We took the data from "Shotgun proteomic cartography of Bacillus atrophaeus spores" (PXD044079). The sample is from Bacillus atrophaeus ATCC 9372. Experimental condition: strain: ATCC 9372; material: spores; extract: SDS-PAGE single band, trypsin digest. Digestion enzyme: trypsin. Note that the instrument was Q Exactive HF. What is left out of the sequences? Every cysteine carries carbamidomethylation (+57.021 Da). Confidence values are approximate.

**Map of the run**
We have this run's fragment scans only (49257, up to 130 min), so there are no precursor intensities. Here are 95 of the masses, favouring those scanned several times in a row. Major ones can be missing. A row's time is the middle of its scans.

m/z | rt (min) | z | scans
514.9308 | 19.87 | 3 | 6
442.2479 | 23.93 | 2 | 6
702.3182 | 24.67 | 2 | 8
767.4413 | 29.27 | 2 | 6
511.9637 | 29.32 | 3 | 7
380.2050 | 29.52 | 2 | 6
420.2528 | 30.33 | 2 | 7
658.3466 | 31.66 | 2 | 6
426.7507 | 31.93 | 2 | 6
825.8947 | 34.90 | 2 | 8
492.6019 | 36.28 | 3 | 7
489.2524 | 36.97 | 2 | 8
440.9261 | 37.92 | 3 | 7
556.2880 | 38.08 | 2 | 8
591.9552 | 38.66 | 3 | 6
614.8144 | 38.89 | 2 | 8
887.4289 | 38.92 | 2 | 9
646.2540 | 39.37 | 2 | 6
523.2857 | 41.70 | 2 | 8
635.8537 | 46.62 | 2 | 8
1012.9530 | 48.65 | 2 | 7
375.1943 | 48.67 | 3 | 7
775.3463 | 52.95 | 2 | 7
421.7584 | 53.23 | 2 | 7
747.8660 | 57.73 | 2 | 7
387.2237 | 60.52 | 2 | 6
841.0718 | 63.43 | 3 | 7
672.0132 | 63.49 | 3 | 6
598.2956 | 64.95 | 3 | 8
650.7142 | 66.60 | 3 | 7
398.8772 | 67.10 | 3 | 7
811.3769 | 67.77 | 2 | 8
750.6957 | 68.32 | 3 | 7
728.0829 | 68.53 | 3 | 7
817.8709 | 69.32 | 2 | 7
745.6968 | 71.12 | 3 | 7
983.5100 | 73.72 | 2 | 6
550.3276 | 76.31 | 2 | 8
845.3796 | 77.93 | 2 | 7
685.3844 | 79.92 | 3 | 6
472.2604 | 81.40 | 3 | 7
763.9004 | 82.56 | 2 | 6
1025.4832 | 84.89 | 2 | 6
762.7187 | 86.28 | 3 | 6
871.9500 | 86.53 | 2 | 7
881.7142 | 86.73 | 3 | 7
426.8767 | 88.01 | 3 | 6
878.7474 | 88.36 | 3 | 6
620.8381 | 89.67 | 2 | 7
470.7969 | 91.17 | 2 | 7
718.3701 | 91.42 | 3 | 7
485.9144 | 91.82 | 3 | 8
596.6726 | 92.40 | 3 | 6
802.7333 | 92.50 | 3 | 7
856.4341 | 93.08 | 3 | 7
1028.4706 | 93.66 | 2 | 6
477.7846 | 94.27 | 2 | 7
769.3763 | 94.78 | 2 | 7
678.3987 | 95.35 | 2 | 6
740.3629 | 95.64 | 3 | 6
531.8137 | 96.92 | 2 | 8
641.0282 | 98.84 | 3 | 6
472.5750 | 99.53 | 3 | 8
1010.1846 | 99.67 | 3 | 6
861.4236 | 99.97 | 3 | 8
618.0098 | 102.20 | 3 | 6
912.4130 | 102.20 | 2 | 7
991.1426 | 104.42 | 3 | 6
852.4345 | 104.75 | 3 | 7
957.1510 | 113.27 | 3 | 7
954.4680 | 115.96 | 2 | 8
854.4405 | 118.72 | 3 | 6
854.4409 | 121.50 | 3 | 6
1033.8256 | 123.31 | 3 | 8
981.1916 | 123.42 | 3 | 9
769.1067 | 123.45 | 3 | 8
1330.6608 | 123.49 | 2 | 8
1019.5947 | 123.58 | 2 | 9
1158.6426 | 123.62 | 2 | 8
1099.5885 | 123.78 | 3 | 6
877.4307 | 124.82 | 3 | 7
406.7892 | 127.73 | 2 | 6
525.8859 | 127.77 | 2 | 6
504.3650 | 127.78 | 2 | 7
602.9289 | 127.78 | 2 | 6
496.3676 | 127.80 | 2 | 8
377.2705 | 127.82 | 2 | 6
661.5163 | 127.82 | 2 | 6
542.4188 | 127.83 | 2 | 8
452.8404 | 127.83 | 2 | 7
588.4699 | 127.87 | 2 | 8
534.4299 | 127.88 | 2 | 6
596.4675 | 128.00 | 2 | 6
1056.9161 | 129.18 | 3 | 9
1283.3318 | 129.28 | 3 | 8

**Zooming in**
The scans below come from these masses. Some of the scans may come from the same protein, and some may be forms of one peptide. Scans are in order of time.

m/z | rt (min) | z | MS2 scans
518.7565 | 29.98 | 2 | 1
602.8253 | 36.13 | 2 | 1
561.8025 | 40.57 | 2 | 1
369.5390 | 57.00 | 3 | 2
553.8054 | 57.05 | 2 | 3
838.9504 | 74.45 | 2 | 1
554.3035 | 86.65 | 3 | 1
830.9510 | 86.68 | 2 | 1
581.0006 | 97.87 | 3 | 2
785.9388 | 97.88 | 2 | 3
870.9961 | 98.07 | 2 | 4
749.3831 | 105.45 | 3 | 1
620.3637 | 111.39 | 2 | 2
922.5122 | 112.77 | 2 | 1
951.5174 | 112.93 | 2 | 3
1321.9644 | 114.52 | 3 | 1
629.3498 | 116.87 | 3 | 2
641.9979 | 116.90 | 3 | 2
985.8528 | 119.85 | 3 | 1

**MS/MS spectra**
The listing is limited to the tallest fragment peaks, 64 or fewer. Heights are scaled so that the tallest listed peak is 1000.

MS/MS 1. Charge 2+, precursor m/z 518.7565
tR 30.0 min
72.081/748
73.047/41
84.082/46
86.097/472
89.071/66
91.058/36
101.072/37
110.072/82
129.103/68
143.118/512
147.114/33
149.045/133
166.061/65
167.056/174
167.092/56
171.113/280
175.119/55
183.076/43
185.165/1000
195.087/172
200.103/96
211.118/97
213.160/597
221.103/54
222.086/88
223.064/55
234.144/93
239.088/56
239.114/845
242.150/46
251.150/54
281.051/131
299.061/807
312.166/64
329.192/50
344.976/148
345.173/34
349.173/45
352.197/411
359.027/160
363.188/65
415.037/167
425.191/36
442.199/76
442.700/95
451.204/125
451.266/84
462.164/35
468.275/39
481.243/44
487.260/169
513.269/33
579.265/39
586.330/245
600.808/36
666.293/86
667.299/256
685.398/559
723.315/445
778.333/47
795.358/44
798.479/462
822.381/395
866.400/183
Call: AVAQFGNSDK
Confidence: 99%
Source protein: Membrane serine protease Do (BATR1942_18270, A0ABN3ZEK9)
Peaks accounted for: 72.081 -> Imm-V, 84.082 -> Imm-K-NH3, 101.072 -> Imm-Q, 129.103 -> y1-H2O, 143.118 -> a2, 147.114 -> y1, 171.113 -> b2, 242.150 -> b3, 349.173 -> y3, 352.197 -> b4-H2O, 425.191 -> y8-NH3++, 667.299 -> y6, 778.333 -> y7-NH3, 795.358 -> y7, 866.400 -> y8
Another precursor seems to contribute: THIVVGTPGR [z=2] - 175.119 -> y1, 239.114 -> b2, 329.192 -> y3, 451.266 -> b4, 487.260 -> y5, 586.330 -> y6, 685.398 -> y7, 798.479 -> y8

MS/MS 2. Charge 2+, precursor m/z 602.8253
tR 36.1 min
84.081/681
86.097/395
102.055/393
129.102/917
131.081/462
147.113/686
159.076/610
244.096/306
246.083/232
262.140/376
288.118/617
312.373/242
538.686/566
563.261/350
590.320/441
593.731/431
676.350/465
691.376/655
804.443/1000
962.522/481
Call: SAEIKLTEADK
Confidence: 99%
Source protein: Membrane serine protease Do (BATR1942_18270, A0ABN3ZEK9)
Peaks accounted for: 84.081 -> Imm-K-NH3, 86.097 -> Imm-L/I, 102.055 -> Imm-E, 129.102 -> y1-H2O, 131.081 -> a2, 147.113 -> y1, 159.076 -> b2, 262.140 -> y2, 288.118 -> b3, 563.261 -> y5, 676.350 -> y6, 804.443 -> y7

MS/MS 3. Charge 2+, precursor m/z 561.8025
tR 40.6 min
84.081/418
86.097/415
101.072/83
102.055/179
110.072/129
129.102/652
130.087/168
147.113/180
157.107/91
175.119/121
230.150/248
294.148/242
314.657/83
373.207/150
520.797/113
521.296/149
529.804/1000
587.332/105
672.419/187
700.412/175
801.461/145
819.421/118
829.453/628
Call: RPYLGIEM(ox)K
Confidence: 99%
Source protein: Membrane serine protease Do (BATR1942_18270, A0ABN3ZEK9)
Peaks accounted for: 84.081 -> Imm-K-NH3, 86.097 -> Imm-L/I, 102.055 -> Imm-E, 129.102 -> y1-H2O, 130.087 -> y1-NH3, 147.113 -> y1, 230.150 -> y2-CH4SO, 294.148 -> y2, 529.804 -> p-CH4SO++, 587.332 -> b5, 672.419 -> a6, 700.412 -> b6, 801.461 -> a7, 829.453 -> b7

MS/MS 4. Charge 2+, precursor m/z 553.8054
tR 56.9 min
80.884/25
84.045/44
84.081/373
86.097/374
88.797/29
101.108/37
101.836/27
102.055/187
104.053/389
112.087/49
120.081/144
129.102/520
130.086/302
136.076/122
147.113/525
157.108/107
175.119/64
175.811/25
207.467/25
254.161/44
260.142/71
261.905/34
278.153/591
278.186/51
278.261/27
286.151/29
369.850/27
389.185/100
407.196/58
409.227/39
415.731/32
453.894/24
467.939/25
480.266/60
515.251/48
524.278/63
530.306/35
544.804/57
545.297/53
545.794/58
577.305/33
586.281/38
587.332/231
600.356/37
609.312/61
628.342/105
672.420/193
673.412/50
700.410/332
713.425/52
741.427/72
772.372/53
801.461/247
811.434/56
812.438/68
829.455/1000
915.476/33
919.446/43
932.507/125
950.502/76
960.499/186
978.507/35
Against scan 3, the neutral mass is about 15.99 Da lighter. The peaks in common include that scan's b5, b6, b7 and y1. Shifted by that mass: that scan's y2 to 278.153.
Call: RPYLGIEMK
Confidence: 99%
Source protein: Membrane serine protease Do (BATR1942_18270, A0ABN3ZEK9)
Peaks accounted for: 84.045 -> Imm-E-H2O, 84.081 -> Imm-K-NH3, 86.097 -> Imm-L/I, 101.108 -> Imm-K, 102.055 -> Imm-E, 104.053 -> Imm-M, 112.087 -> Imm-R-NH3, 129.102 -> y1-H2O, 130.086 -> y1-NH3, 136.076 -> Imm-Y, 147.113 -> y1, 254.161 -> b2, 260.142 -> y2-H2O, 278.153 -> y2, 389.185 -> y3-H2O, 407.196 -> y3, 530.306 -> b4, 544.804 -> p-H2O++, 545.297 -> p-NH3++, 577.305 -> y5, 587.332 -> b5, 672.420 -> a6, 700.410 -> b6, 801.461 -> a7, 812.438 -> b7-NH3, 829.455 -> b7, 932.507 -> a8, 950.502 -> y8, 960.499 -> b8

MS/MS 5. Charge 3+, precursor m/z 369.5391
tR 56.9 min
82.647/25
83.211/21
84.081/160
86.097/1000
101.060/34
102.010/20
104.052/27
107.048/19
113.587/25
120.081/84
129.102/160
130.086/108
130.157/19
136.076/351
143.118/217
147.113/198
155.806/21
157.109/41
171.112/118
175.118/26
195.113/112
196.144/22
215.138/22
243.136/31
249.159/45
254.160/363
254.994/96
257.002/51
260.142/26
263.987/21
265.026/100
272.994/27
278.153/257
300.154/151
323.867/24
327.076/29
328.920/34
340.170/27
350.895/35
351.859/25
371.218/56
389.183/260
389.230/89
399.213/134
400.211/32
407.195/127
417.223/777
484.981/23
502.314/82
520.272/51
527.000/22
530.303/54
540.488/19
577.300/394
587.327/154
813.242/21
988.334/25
Same neutral mass as scan 4, in a different charge state and at about the same time. The peaks in common include that scan's b2, b4, b5, y1, y2, y3 and y5.
Call: RPYLGIEMK
Confidence: 99%
Source protein: Membrane serine protease Do (BATR1942_18270, A0ABN3ZEK9)
Peaks accounted for: 84.081 -> Imm-K-NH3, 86.097 -> Imm-L/I, 104.052 -> Imm-M, 129.102 -> y1-H2O, 130.086 -> y1-NH3, 136.076 -> Imm-Y, 143.118 -> internal LG-CO, 147.113 -> y1, 171.112 -> internal LG, 254.160 -> b2, 260.142 -> y2-H2O, 278.153 -> y2, 300.154 -> internal GIE, 389.183 -> y3-H2O, 389.230 -> a3, 399.213 -> b3-H2O, 407.195 -> y3, 417.223 -> b3, 502.314 -> a4, 530.303 -> b4, 577.300 -> y5, 587.327 -> b5

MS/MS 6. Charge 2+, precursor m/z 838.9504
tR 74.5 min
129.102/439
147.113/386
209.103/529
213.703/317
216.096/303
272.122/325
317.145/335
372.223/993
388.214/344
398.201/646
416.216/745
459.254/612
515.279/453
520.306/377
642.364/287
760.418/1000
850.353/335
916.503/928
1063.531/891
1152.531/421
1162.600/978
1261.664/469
Call: VTSGAVVM(ox)GVSTLSPAGK
Confidence: 90%
Source protein: Membrane serine protease Do (BATR1942_18270, A0ABN3ZEK9)
Peaks accounted for: 129.102 -> y1-H2O, 147.113 -> y1, 216.096 -> internal SGA, 317.145 -> internal TSGA, 372.223 -> y4, 388.214 -> a5, 398.201 -> b5-H2O, 416.216 -> b5, 459.254 -> y5, 515.279 -> b6, 760.418 -> y8, 916.503 -> y10, 1063.531 -> y11, 1162.600 -> y12, 1261.664 -> y13

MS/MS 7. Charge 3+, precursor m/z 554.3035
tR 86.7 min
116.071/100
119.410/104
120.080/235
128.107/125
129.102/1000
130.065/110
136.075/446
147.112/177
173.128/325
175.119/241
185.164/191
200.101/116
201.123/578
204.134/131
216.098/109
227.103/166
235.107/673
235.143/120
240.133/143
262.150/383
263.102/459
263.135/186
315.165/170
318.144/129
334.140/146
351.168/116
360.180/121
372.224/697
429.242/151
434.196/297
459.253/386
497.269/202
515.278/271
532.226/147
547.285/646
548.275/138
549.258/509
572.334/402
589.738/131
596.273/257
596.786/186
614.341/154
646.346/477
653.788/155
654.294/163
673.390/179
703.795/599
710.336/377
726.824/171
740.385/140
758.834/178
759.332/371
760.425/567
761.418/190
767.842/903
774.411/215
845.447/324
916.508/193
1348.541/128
Relative to scan 6, this peptide measures about 16.00 Da lighter. Shared peaks include that scan's b6, y1, y4, y5, y8 and y10.
Call: VTSGAVVMGVSTLSPAGK
Confidence: 99%
Source protein: Membrane serine protease Do (BATR1942_18270, A0ABN3ZEK9)
Peaks accounted for: 129.102 -> y1-H2O, 147.112 -> y1, 173.128 -> a2, 201.123 -> b2, 204.134 -> y2, 216.098 -> internal SGA, 315.165 -> internal SGAV, 372.224 -> y4, 459.253 -> y5, 497.269 -> b6-H2O, 515.278 -> b6, 572.334 -> y6, 614.341 -> b7, 673.390 -> y7, 760.425 -> y8, 916.508 -> y10

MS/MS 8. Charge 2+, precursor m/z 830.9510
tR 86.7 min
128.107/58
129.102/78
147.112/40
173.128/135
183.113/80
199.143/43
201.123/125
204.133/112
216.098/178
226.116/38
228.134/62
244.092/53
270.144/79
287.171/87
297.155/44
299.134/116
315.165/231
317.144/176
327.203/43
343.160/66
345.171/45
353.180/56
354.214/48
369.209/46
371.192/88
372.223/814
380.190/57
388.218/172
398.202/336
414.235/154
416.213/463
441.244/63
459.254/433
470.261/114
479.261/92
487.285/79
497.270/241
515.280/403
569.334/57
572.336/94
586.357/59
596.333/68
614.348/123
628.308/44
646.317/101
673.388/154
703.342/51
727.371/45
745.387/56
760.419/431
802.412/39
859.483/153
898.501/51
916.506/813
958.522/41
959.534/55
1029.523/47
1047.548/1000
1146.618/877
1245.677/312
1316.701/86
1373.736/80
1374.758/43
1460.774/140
The same neutral mass as scan 7, in a different charge state and at about the same time. Shared peaks include that scan's y1, y2, y4, y5, y6, y7, y8 and y10.
Call: VTSGAVVMGVSTLSPAGK
Confidence: 99%
Source protein: Membrane serine protease Do (BATR1942_18270, A0ABN3ZEK9)
Peaks accounted for: 129.102 -> y1-H2O, 147.112 -> y1, 173.128 -> a2, 183.113 -> b2-H2O, 199.143 -> internal VV, 201.123 -> b2, 204.133 -> y2, 216.098 -> internal SGA, 226.116 -> internal PAG, 228.134 -> internal GAV, 270.144 -> b3-H2O, 315.165 -> internal SGAV, 317.144 -> internal TSGA, 327.203 -> internal GAVV, 345.171 -> b4, 354.214 -> y4-H2O, 369.209 -> internal LSPA, 372.223 -> y4, 388.218 -> a5, 398.202 -> b5-H2O, 416.213 -> b5, 441.244 -> y5-H2O, 459.254 -> y5, 487.285 -> a6, 497.270 -> b6-H2O, 515.280 -> b6, 572.336 -> y6, 586.357 -> a7, 596.333 -> b7-H2O, 614.348 -> b7, 673.388 -> y7, 727.371 -> b8-H2O, 745.387 -> b8, 760.419 -> y8, 802.412 -> b9, 859.483 -> y9, 898.501 -> y10-H2O, 916.506 -> y10, 1029.523 -> y11-H2O, 1047.548 -> y11, 1146.618 -> y12, 1245.677 -> y13, 1373.736 -> y15, 1460.774 -> y16

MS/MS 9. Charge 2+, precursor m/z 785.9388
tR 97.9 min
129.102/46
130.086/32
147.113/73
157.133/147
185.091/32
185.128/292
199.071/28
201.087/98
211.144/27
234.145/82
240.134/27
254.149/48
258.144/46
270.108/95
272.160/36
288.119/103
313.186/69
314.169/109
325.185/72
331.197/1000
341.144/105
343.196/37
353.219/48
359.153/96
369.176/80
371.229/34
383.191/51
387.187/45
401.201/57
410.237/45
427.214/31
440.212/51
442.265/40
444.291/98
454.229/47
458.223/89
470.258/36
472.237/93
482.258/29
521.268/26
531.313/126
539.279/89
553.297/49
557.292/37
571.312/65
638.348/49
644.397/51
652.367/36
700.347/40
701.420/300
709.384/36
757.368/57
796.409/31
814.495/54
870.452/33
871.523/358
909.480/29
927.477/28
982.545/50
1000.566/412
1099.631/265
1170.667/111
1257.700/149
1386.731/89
Call: IAESAVEGIGLSIPSK
Confidence: 99%
Source protein: Membrane serine protease Do (BATR1942_18270, A0ABN3ZEK9)
Peaks accounted for: 129.102 -> y1-H2O, 130.086 -> y1-NH3, 147.113 -> y1, 157.133 -> a2, 185.091 -> internal PS, 185.128 -> b2, 201.087 -> internal AE, 211.144 -> internal IP, 234.145 -> y2, 240.134 -> internal SAV-H2O, 258.144 -> internal SAV, 270.108 -> internal AES-H2O, 288.119 -> internal AES, 313.186 -> y3-H2O, 314.169 -> b3, 331.197 -> y3, 359.153 -> internal AESA, 371.229 -> internal IGLS, 383.191 -> b4-H2O, 387.187 -> internal ESAV, 401.201 -> b4, 454.229 -> b5-H2O, 472.237 -> b5, 531.313 -> y5, 553.297 -> b6-H2O, 571.312 -> b6, 644.397 -> y6, 700.347 -> b7, 701.420 -> y7, 757.368 -> b8, 814.495 -> y8, 870.452 -> b9, 871.523 -> y9, 927.477 -> b10, 982.545 -> y10-H2O, 1000.566 -> y10, 1099.631 -> y11, 1170.667 -> y12, 1257.700 -> y13, 1386.731 -> y14

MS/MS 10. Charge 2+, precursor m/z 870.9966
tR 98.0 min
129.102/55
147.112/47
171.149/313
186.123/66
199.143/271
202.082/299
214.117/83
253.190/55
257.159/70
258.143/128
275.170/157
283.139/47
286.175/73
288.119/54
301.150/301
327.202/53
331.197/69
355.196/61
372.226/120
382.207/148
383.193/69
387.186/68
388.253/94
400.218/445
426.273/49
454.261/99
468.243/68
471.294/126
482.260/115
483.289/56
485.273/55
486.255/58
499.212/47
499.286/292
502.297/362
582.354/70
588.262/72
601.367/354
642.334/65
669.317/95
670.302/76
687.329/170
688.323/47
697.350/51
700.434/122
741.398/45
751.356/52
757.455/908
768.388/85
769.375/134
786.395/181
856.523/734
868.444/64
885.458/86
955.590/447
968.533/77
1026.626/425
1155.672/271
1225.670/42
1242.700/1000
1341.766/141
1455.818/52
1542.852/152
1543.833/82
Call: VVSNVSEAVVGVVNIQK
Confidence: 99%
Source protein: Membrane serine protease Do (BATR1942_18270, A0ABN3ZEK9)
Peaks accounted for: 129.102 -> y1-H2O, 147.112 -> y1, 171.149 -> a2, 186.123 -> internal NV-CO, 199.143 -> b2, 202.082 -> internal SN, 214.117 -> internal NV, 257.159 -> y2-H2O, 258.143 -> y2-NH3, 275.170 -> y2, 283.139 -> internal VSN-H2O, 286.175 -> b3, 288.119 -> internal SEA, 301.150 -> internal VSN, 327.202 -> internal VNI, 372.226 -> a4, 382.207 -> b4-H2O, 383.193 -> b4-NH3, 387.186 -> internal VSEA, 388.253 -> y3, 400.218 -> b4, 426.273 -> internal VVNI, 471.294 -> a5, 482.260 -> b5-NH3, 485.273 -> y4-NH3, 499.286 -> b5, 502.297 -> y4, 601.367 -> y5, 697.350 -> b7-H2O, 700.434 -> y6, 757.455 -> y7, 768.388 -> b8-H2O, 769.375 -> b8-NH3, 786.395 -> b8, 856.523 -> y8, 868.444 -> b9-NH3, 885.458 -> b9, 955.590 -> y9, 1026.626 -> y10, 1155.672 -> y11, 1225.670 -> y12-NH3, 1242.700 -> y12, 1341.766 -> y13, 1455.818 -> y14, 1542.852 -> y15

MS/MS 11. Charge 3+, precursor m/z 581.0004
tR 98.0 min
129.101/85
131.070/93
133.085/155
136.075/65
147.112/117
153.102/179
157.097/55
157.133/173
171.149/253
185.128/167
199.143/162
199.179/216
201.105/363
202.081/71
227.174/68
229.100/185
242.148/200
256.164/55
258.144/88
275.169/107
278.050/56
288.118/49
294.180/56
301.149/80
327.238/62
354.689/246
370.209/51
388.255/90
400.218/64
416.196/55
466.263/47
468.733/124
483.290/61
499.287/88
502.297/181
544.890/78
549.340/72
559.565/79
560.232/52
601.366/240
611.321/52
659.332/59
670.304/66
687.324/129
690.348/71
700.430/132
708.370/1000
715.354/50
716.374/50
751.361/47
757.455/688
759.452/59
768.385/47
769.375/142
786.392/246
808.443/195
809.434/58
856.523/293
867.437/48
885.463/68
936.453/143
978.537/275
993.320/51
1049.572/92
Same neutral mass as scan 10, at another charge and at about the same time. Recurring here: scan 10's y1, y2, y3, y4, y5, y6, y7 and y8.
Call: VVSNVSEAVVGVVNIQK
Confidence: 99%
Source protein: Membrane serine protease Do (BATR1942_18270, A0ABN3ZEK9)
Peaks accounted for: 129.101 -> y1-H2O, 147.112 -> y1, 171.149 -> a2, 199.143 -> b2, 256.164 -> internal VVG, 258.144 -> y2-NH3, 275.169 -> y2, 288.118 -> internal SEA, 301.149 -> internal VSN, 370.209 -> internal GVVN, 388.255 -> y3, 400.218 -> b4, 499.287 -> b5, 502.297 -> y4, 601.366 -> y5, 700.430 -> y6, 715.354 -> b7, 757.455 -> y7, 768.385 -> b8-H2O, 769.375 -> b8-NH3, 786.392 -> b8, 856.523 -> y8, 885.463 -> b9

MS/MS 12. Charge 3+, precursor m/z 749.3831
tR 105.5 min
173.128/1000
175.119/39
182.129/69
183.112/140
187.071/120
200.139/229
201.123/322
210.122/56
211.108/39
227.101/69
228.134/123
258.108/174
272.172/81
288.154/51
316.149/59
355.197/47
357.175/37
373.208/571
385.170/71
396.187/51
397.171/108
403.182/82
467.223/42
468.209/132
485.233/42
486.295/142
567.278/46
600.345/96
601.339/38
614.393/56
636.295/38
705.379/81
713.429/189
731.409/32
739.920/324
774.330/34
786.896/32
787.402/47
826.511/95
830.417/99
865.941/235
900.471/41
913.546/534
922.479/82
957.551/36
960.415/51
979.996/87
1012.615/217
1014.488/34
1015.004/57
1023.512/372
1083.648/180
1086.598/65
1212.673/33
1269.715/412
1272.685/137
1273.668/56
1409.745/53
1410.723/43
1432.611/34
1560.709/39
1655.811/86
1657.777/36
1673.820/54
Call: SLSDIASYHWEETLKLPEK
Confidence: 99%
Source protein: Membrane serine protease Do (BATR1942_18270, A0ABN3ZEK9)
Peaks accounted for: 173.128 -> a2, 183.112 -> b2-H2O, 201.123 -> b2, 227.101 -> internal PE, 288.154 -> b3, 316.149 -> internal LSD, 355.197 -> y3-H2O, 373.208 -> y3, 385.170 -> b4-H2O, 403.182 -> b4, 486.295 -> y4, 614.393 -> y5, 636.295 -> b11-H2O++, 705.379 -> y11++, 786.896 -> y12++, 787.402 -> y12++ isotope, 830.417 -> y13++, 865.941 -> y14++, 922.479 -> y15++, 957.551 -> y8, 979.996 -> y16++, 1014.488 -> y17-H2O++, 1015.004 -> y17-NH3++, 1023.512 -> y17++, 1086.598 -> y9, 1272.685 -> y10, 1409.745 -> y11
Another precursor seems to contribute: QVGEAVSILNLTPR [z=2] - 175.119 -> y1, 228.134 -> b2, 272.172 -> y2, 485.233 -> b5, 600.345 -> y5, 713.429 -> y6, 826.511 -> y7, 913.546 -> y8, 1012.615 -> y9, 1083.648 -> y10, 1269.715 -> y12

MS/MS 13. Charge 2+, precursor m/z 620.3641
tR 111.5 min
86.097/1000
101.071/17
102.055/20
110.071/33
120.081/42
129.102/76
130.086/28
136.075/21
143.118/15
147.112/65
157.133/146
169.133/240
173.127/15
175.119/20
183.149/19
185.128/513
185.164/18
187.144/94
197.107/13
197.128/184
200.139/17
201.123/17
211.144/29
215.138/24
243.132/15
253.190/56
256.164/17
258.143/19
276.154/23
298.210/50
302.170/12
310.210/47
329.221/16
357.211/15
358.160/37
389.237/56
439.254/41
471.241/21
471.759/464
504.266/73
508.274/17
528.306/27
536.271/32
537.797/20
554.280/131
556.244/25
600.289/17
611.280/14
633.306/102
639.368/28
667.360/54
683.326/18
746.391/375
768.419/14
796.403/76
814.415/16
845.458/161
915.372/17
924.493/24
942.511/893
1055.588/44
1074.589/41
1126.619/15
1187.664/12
Call: LAIPVIEDLEK
Confidence: 99%
Source protein: Membrane serine protease Do (BATR1942_18270, A0ABN3ZEK9)
Peaks accounted for: 86.097 -> Imm-L/I, 102.055 -> Imm-E, 129.102 -> y1-H2O, 130.086 -> y1-NH3, 147.112 -> y1, 157.133 -> a2, 169.133 -> internal PV-CO, 183.149 -> internal IP-CO, 185.128 -> b2, 197.128 -> internal PV, 211.144 -> internal IP, 215.138 -> internal IE-CO, 243.132 -> internal IE, 258.143 -> y2-H2O, 276.154 -> y2, 298.210 -> b3, 310.210 -> internal IPV, 358.160 -> internal IED, 389.237 -> y3, 439.254 -> internal PVIE, 471.241 -> internal IEDL, 471.759 -> y8++, 504.266 -> y4, 528.306 -> y9++, 554.280 -> internal PVIED, 633.306 -> y5, 667.360 -> internal PVIEDL, 746.391 -> y6, 845.458 -> y7, 924.493 -> y8-H2O, 942.511 -> y8, 1055.588 -> y9

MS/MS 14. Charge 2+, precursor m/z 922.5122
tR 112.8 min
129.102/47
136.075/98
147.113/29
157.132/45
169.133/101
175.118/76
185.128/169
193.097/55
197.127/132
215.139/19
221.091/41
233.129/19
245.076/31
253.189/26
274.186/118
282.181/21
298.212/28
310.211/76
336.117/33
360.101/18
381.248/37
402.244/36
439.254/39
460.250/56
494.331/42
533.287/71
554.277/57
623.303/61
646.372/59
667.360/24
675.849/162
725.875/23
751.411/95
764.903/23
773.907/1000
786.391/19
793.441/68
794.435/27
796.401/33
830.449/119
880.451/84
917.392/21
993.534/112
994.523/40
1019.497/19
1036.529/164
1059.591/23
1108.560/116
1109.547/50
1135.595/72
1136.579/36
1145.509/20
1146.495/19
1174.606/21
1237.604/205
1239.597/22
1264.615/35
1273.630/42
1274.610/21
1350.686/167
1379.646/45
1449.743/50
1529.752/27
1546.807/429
Against scan 13, this peptide measures about 604.30 Da heavier. Shared peaks include scan 13's b2 and b3. Shifted by that mass: scan 13's y1 to 751.411 (y6 here), y2 to 880.451 (y7 here), y3 to 993.534 (y8 here), y4 to 1108.560 (y9 here), y5 to 1237.604 (y10 here).
Call: LAIPVIEDLEKYGEVR
Confidence: 99%
Source protein: Membrane serine protease Do (BATR1942_18270, A0ABN3ZEK9)
Peaks accounted for: 136.075 -> Imm-Y, 157.132 -> a2, 169.133 -> internal PV-CO, 175.118 -> y1, 185.128 -> b2, 197.127 -> internal PV, 245.076 -> internal ED, 274.186 -> y2, 282.181 -> internal AIP, 298.212 -> b3, 310.211 -> internal IPV, 381.248 -> internal AIPV, 439.254 -> internal PVIE, 460.250 -> y4, 494.331 -> b5, 554.277 -> internal PVIED, 667.360 -> internal PVIEDL, 675.849 -> y11++, 751.411 -> y6, 764.903 -> y13-H2O++, 773.907 -> y13++, 830.449 -> y14++, 880.451 -> y7, 993.534 -> y8, 1108.560 -> y9, 1237.604 -> y10, 1350.686 -> y11, 1449.743 -> y12, 1546.807 -> y13
Another precursor seems to contribute: GYDEDEVNEFLMQVR [z=2] - 221.091 -> b2, 336.117 -> b3, 402.244 -> y3, 533.287 -> y4, 646.372 -> y5, 793.441 -> y6, 1036.529 -> y8, 1135.595 -> y9

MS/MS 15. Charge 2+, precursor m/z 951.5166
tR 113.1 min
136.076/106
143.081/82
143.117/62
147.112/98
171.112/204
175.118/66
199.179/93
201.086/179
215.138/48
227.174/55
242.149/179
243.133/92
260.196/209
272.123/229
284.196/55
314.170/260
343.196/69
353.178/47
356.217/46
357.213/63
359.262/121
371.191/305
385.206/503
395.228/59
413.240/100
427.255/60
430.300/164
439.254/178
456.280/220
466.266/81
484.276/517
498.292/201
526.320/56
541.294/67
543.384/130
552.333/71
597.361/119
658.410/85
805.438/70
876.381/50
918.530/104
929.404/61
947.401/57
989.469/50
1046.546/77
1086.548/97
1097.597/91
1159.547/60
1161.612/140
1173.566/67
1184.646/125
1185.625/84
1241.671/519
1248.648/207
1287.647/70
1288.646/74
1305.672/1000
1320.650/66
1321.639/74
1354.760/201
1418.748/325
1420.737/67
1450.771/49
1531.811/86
Call: VAAELIGSDQLM(ox)DLAVLK
Confidence: 99%
Source protein: Membrane serine protease Do (BATR1942_18270, A0ABN3ZEK9)
Peaks accounted for: 143.081 -> internal AA, 143.117 -> a2, 147.112 -> y1, 171.112 -> b2, 199.179 -> internal LI-CO, 201.086 -> internal AE, 215.138 -> internal EL-CO, 227.174 -> internal LI, 242.149 -> b3, 243.133 -> internal EL, 260.196 -> y2, 272.123 -> internal AAE, 284.196 -> internal LIG, 314.170 -> internal AEL, 343.196 -> a4, 353.178 -> b4-H2O, 356.217 -> internal ELI, 359.262 -> y3, 371.191 -> b4, 385.206 -> internal AAEL, 413.240 -> internal ELIG, 427.255 -> internal AELI, 430.300 -> y4, 456.280 -> a5, 466.266 -> b5-H2O, 484.276 -> b5, 543.384 -> y5, 597.361 -> b6, 658.410 -> y6, 805.438 -> y7, 918.530 -> y8, 1161.612 -> y10, 1184.646 -> y11-CH4SO, 1241.671 -> y12-CH4SO, 1248.648 -> y11, 1287.647 -> y12-H2O, 1288.646 -> y12-NH3, 1305.672 -> y12, 1354.760 -> y13-CH4SO, 1418.748 -> y13

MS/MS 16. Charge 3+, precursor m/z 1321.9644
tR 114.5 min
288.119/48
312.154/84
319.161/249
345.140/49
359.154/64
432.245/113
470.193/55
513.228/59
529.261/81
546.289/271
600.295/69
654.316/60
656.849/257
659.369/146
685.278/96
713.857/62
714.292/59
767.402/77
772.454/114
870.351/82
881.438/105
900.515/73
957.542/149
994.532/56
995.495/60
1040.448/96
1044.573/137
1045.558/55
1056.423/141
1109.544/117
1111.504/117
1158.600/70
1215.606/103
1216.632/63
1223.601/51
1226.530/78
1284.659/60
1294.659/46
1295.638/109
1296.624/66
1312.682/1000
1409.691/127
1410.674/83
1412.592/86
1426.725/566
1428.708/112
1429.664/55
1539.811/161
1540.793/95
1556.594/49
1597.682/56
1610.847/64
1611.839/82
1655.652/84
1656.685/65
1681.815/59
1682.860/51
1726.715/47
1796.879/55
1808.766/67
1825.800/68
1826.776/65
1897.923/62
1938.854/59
Call: AVPVDSNGDGQADWNAEVLQTDAAINPGNSGGALLNIDGK
Confidence: 99%
Source protein: Membrane serine protease Do (BATR1942_18270, A0ABN3ZEK9)
Peaks accounted for: 288.119 -> internal TDA, 312.154 -> internal PVD, 319.161 -> y3, 345.140 -> internal QTD, 359.154 -> internal TDAA, 432.245 -> y4, 513.228 -> internal PVDSN, 529.261 -> y5-NH3, 546.289 -> y5, 656.849 -> y14++, 659.369 -> y6, 713.857 -> y15++, 772.454 -> y7, 900.515 -> y9, 957.542 -> y10, 1040.448 -> b11, 1044.573 -> y11, 1111.504 -> b12, 1158.600 -> y12, 1226.530 -> b13, 1294.659 -> y14-H2O, 1295.638 -> y14-NH3, 1312.682 -> y14, 1409.691 -> y15-NH3, 1412.592 -> b14, 1426.725 -> y15, 1539.811 -> y16, 1597.682 -> b16, 1610.847 -> y17, 1611.839 -> y17 isotope, 1726.715 -> b17, 1796.879 -> y19, 1808.766 -> b18-NH3, 1825.800 -> b18, 1938.854 -> b19

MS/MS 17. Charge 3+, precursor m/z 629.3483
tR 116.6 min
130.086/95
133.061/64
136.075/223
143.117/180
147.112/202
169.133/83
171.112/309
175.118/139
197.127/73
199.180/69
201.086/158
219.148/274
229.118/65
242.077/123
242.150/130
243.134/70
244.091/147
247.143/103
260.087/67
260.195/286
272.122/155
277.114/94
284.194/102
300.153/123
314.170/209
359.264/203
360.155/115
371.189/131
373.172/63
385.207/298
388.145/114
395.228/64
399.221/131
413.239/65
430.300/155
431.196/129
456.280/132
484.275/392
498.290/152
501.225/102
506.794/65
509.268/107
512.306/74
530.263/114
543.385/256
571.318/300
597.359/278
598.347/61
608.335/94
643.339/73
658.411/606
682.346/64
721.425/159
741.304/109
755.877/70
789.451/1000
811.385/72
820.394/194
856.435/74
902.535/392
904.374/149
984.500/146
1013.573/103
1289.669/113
Relative to scan 15, this peptide measures about 16.00 Da lighter. The peaks in common include that scan's b5, b6, y1, y2, y3, y4, y5 and y6. Shifted by that mass: scan 15's y7 to 789.451, y8 to 902.535, y12 to 1289.669.
Call: VAAELIGSDQLMDLAVLK
Confidence: 99%
Source protein: Membrane serine protease Do (BATR1942_18270, A0ABN3ZEK9)
Peaks accounted for: 130.086 -> y1-NH3, 143.117 -> a2, 147.112 -> y1, 171.112 -> b2, 201.086 -> internal AE, 229.118 -> internal DL, 242.077 -> internal GSD-H2O, 242.150 -> b3, 243.134 -> internal EL, 244.091 -> internal DQ, 260.087 -> internal GSD, 260.195 -> y2, 272.122 -> internal AAE, 284.194 -> internal LIG, 300.153 -> internal DLA, 314.170 -> internal AEL, 359.264 -> y3, 360.155 -> internal LMD, 371.189 -> b4, 373.172 -> internal IGSD, 385.207 -> internal AAEL, 388.145 -> internal GSDQ, 395.228 -> y7++, 399.221 -> internal DLAV, 413.239 -> internal ELIG, 430.300 -> y4, 431.196 -> internal MDLA, 456.280 -> a5, 484.275 -> b5, 506.794 -> y9-H2O++, 543.385 -> y5, 597.359 -> b6, 658.411 -> y6, 789.451 -> y7, 856.435 -> b9, 902.535 -> y8, 984.500 -> b10, 1013.573 -> y9-NH3, 1289.669 -> y12

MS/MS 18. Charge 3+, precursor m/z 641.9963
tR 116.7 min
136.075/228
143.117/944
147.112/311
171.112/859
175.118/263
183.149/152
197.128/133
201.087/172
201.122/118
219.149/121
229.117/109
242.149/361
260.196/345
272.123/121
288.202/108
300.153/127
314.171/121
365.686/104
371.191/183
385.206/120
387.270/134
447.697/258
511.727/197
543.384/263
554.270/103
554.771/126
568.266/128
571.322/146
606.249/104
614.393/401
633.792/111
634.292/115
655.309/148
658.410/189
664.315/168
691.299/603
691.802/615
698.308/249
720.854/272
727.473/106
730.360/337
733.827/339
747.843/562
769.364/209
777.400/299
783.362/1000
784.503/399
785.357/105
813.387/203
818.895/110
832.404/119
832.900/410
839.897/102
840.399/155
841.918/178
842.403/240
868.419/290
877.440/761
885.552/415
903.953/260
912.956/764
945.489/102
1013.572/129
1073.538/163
Against scan 17, the neutral mass is about 37.94 Da heavier. Recurring here: scan 17's b2, b3, b4, y1, y2, y5 and y6.
Call: VAAELIGSDQLMDLAVLK, carrying a calcium ion in place of two protons (+37.947 Da) at an undetermined site
Confidence: 90%
Source protein: Membrane serine protease Do (BATR1942_18270, A0ABN3ZEK9)
Peaks accounted for: 143.117 -> a2, 147.112 -> y1, 171.112 -> b2, 201.087 -> internal AE, 201.122 -> internal DL-CO, 229.117 -> internal DL, 242.149 -> b3, 260.196 -> y2, 272.123 -> internal AAE, 300.153 -> internal DLA, 314.171 -> internal AEL, 371.191 -> b4, 385.206 -> internal AAEL, 543.384 -> y5, 655.309 -> y12-H2O++, 658.410 -> y6, 664.315 -> y12++, 720.854 -> y13++, 777.400 -> y14++, 841.918 -> y15++, 877.440 -> y16++, 903.953 -> y17-H2O++, 912.956 -> y17++, 1013.572 -> y9-NH3

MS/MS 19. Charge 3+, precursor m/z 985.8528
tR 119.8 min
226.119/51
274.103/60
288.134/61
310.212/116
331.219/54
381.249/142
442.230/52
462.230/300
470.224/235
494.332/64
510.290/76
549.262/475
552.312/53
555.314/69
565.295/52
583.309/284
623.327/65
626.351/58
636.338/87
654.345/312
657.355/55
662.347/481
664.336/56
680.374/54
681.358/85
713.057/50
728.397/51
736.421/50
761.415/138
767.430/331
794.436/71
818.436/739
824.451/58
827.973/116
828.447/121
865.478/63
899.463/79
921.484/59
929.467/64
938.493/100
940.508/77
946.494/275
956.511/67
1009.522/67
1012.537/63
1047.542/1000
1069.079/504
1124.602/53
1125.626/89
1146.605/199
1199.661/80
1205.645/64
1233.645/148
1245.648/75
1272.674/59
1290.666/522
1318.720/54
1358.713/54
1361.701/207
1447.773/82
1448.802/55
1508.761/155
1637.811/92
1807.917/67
Call: SGEPVIAIGNPLGLEFAGSVTQGVISGTER
Confidence: 99%
Source protein: Membrane serine protease Do (BATR1942_18270, A0ABN3ZEK9)
Peaks accounted for: 274.103 -> b3, 310.212 -> internal PVI, 381.249 -> internal PVIA, 442.230 -> a5, 462.230 -> y4, 470.224 -> b5, 494.332 -> internal PVIAI, 510.290 -> internal PLGLE, 549.262 -> y5, 555.314 -> a6, 565.295 -> b6-H2O, 583.309 -> b6, 626.351 -> a7, 636.338 -> b7-H2O, 654.345 -> b7, 657.355 -> internal PLGLEF, 662.347 -> y6, 681.358 -> y14++, 761.415 -> y7, 767.430 -> b8, 818.436 -> y8, 824.451 -> b9, 929.467 -> y9-NH3, 938.493 -> b10, 946.494 -> y9, 1009.522 -> y20++, 1047.542 -> y10, 1146.605 -> y11, 1205.645 -> b13, 1233.645 -> y12, 1290.666 -> y13, 1361.701 -> y14, 1447.773 -> b15, 1508.761 -> y15, 1637.811 -> y16, 1807.917 -> y18

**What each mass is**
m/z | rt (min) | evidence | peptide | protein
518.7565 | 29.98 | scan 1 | AVAQFGNSDK | Membrane serine protease Do (A0ABN3ZEK9)
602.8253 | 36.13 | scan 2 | SAEIKLTEADK | Membrane serine protease Do (A0ABN3ZEK9)
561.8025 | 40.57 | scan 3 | RPYLGIEM(ox)K | Membrane serine protease Do (A0ABN3ZEK9)
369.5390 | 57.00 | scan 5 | RPYLGIEMK | Membrane serine protease Do (A0ABN3ZEK9)
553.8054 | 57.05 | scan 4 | RPYLGIEMK | Membrane serine protease Do (A0ABN3ZEK9)
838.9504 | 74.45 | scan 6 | VTSGAVVM(ox)GVSTLSPAGK | Membrane serine protease Do (A0ABN3ZEK9)
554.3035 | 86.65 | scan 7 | VTSGAVVMGVSTLSPAGK | Membrane serine protease Do (A0ABN3ZEK9)
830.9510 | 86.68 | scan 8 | VTSGAVVMGVSTLSPAGK | Membrane serine protease Do (A0ABN3ZEK9)
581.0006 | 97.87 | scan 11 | VVSNVSEAVVGVVNIQK | Membrane serine protease Do (A0ABN3ZEK9)
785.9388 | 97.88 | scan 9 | IAESAVEGIGLSIPSK | Membrane serine protease Do (A0ABN3ZEK9)
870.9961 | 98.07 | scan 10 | VVSNVSEAVVGVVNIQK | Membrane serine protease Do (A0ABN3ZEK9)
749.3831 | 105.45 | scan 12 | SLSDIASYHWEETLKLPEK | Membrane serine protease Do (A0ABN3ZEK9)
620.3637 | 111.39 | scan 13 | LAIPVIEDLEK | Membrane serine protease Do (A0ABN3ZEK9)
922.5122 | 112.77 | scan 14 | LAIPVIEDLEKYGEVR | Membrane serine protease Do (A0ABN3ZEK9)
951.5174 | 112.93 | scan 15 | VAAELIGSDQLM(ox)DLAVLK | Membrane serine protease Do (A0ABN3ZEK9)
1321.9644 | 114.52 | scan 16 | AVPVDSNGDGQADWNAEVLQTDAAINPGNSGGALLNIDGK | Membrane serine protease Do (A0ABN3ZEK9)
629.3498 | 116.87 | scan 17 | VAAELIGSDQLMDLAVLK | Membrane serine protease Do (A0ABN3ZEK9)
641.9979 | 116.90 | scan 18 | VAAELIGSDQLMDLAVLK + a calcium ion in place of two protons (+37.947 Da) (site open) | Membrane serine protease Do (A0ABN3ZEK9)
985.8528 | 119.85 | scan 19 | SGEPVIAIGNPLGLEFAGSVTQGVISGTER | Membrane serine protease Do (A0ABN3ZEK9)

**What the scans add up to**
- Scans 1, 2, 3, 4, 5, 6, 7, 8, 9, 10, 11, 12, 13, 14, 15, 16, 17, 18 and 19: 12 peptides of Membrane serine protease Do (BATR1942_18270, A0ABN3ZEK9). These scans cover residues 79-95, 145-162, 170-179, 182-251, 260-337 and 385-395 of its 398 residues.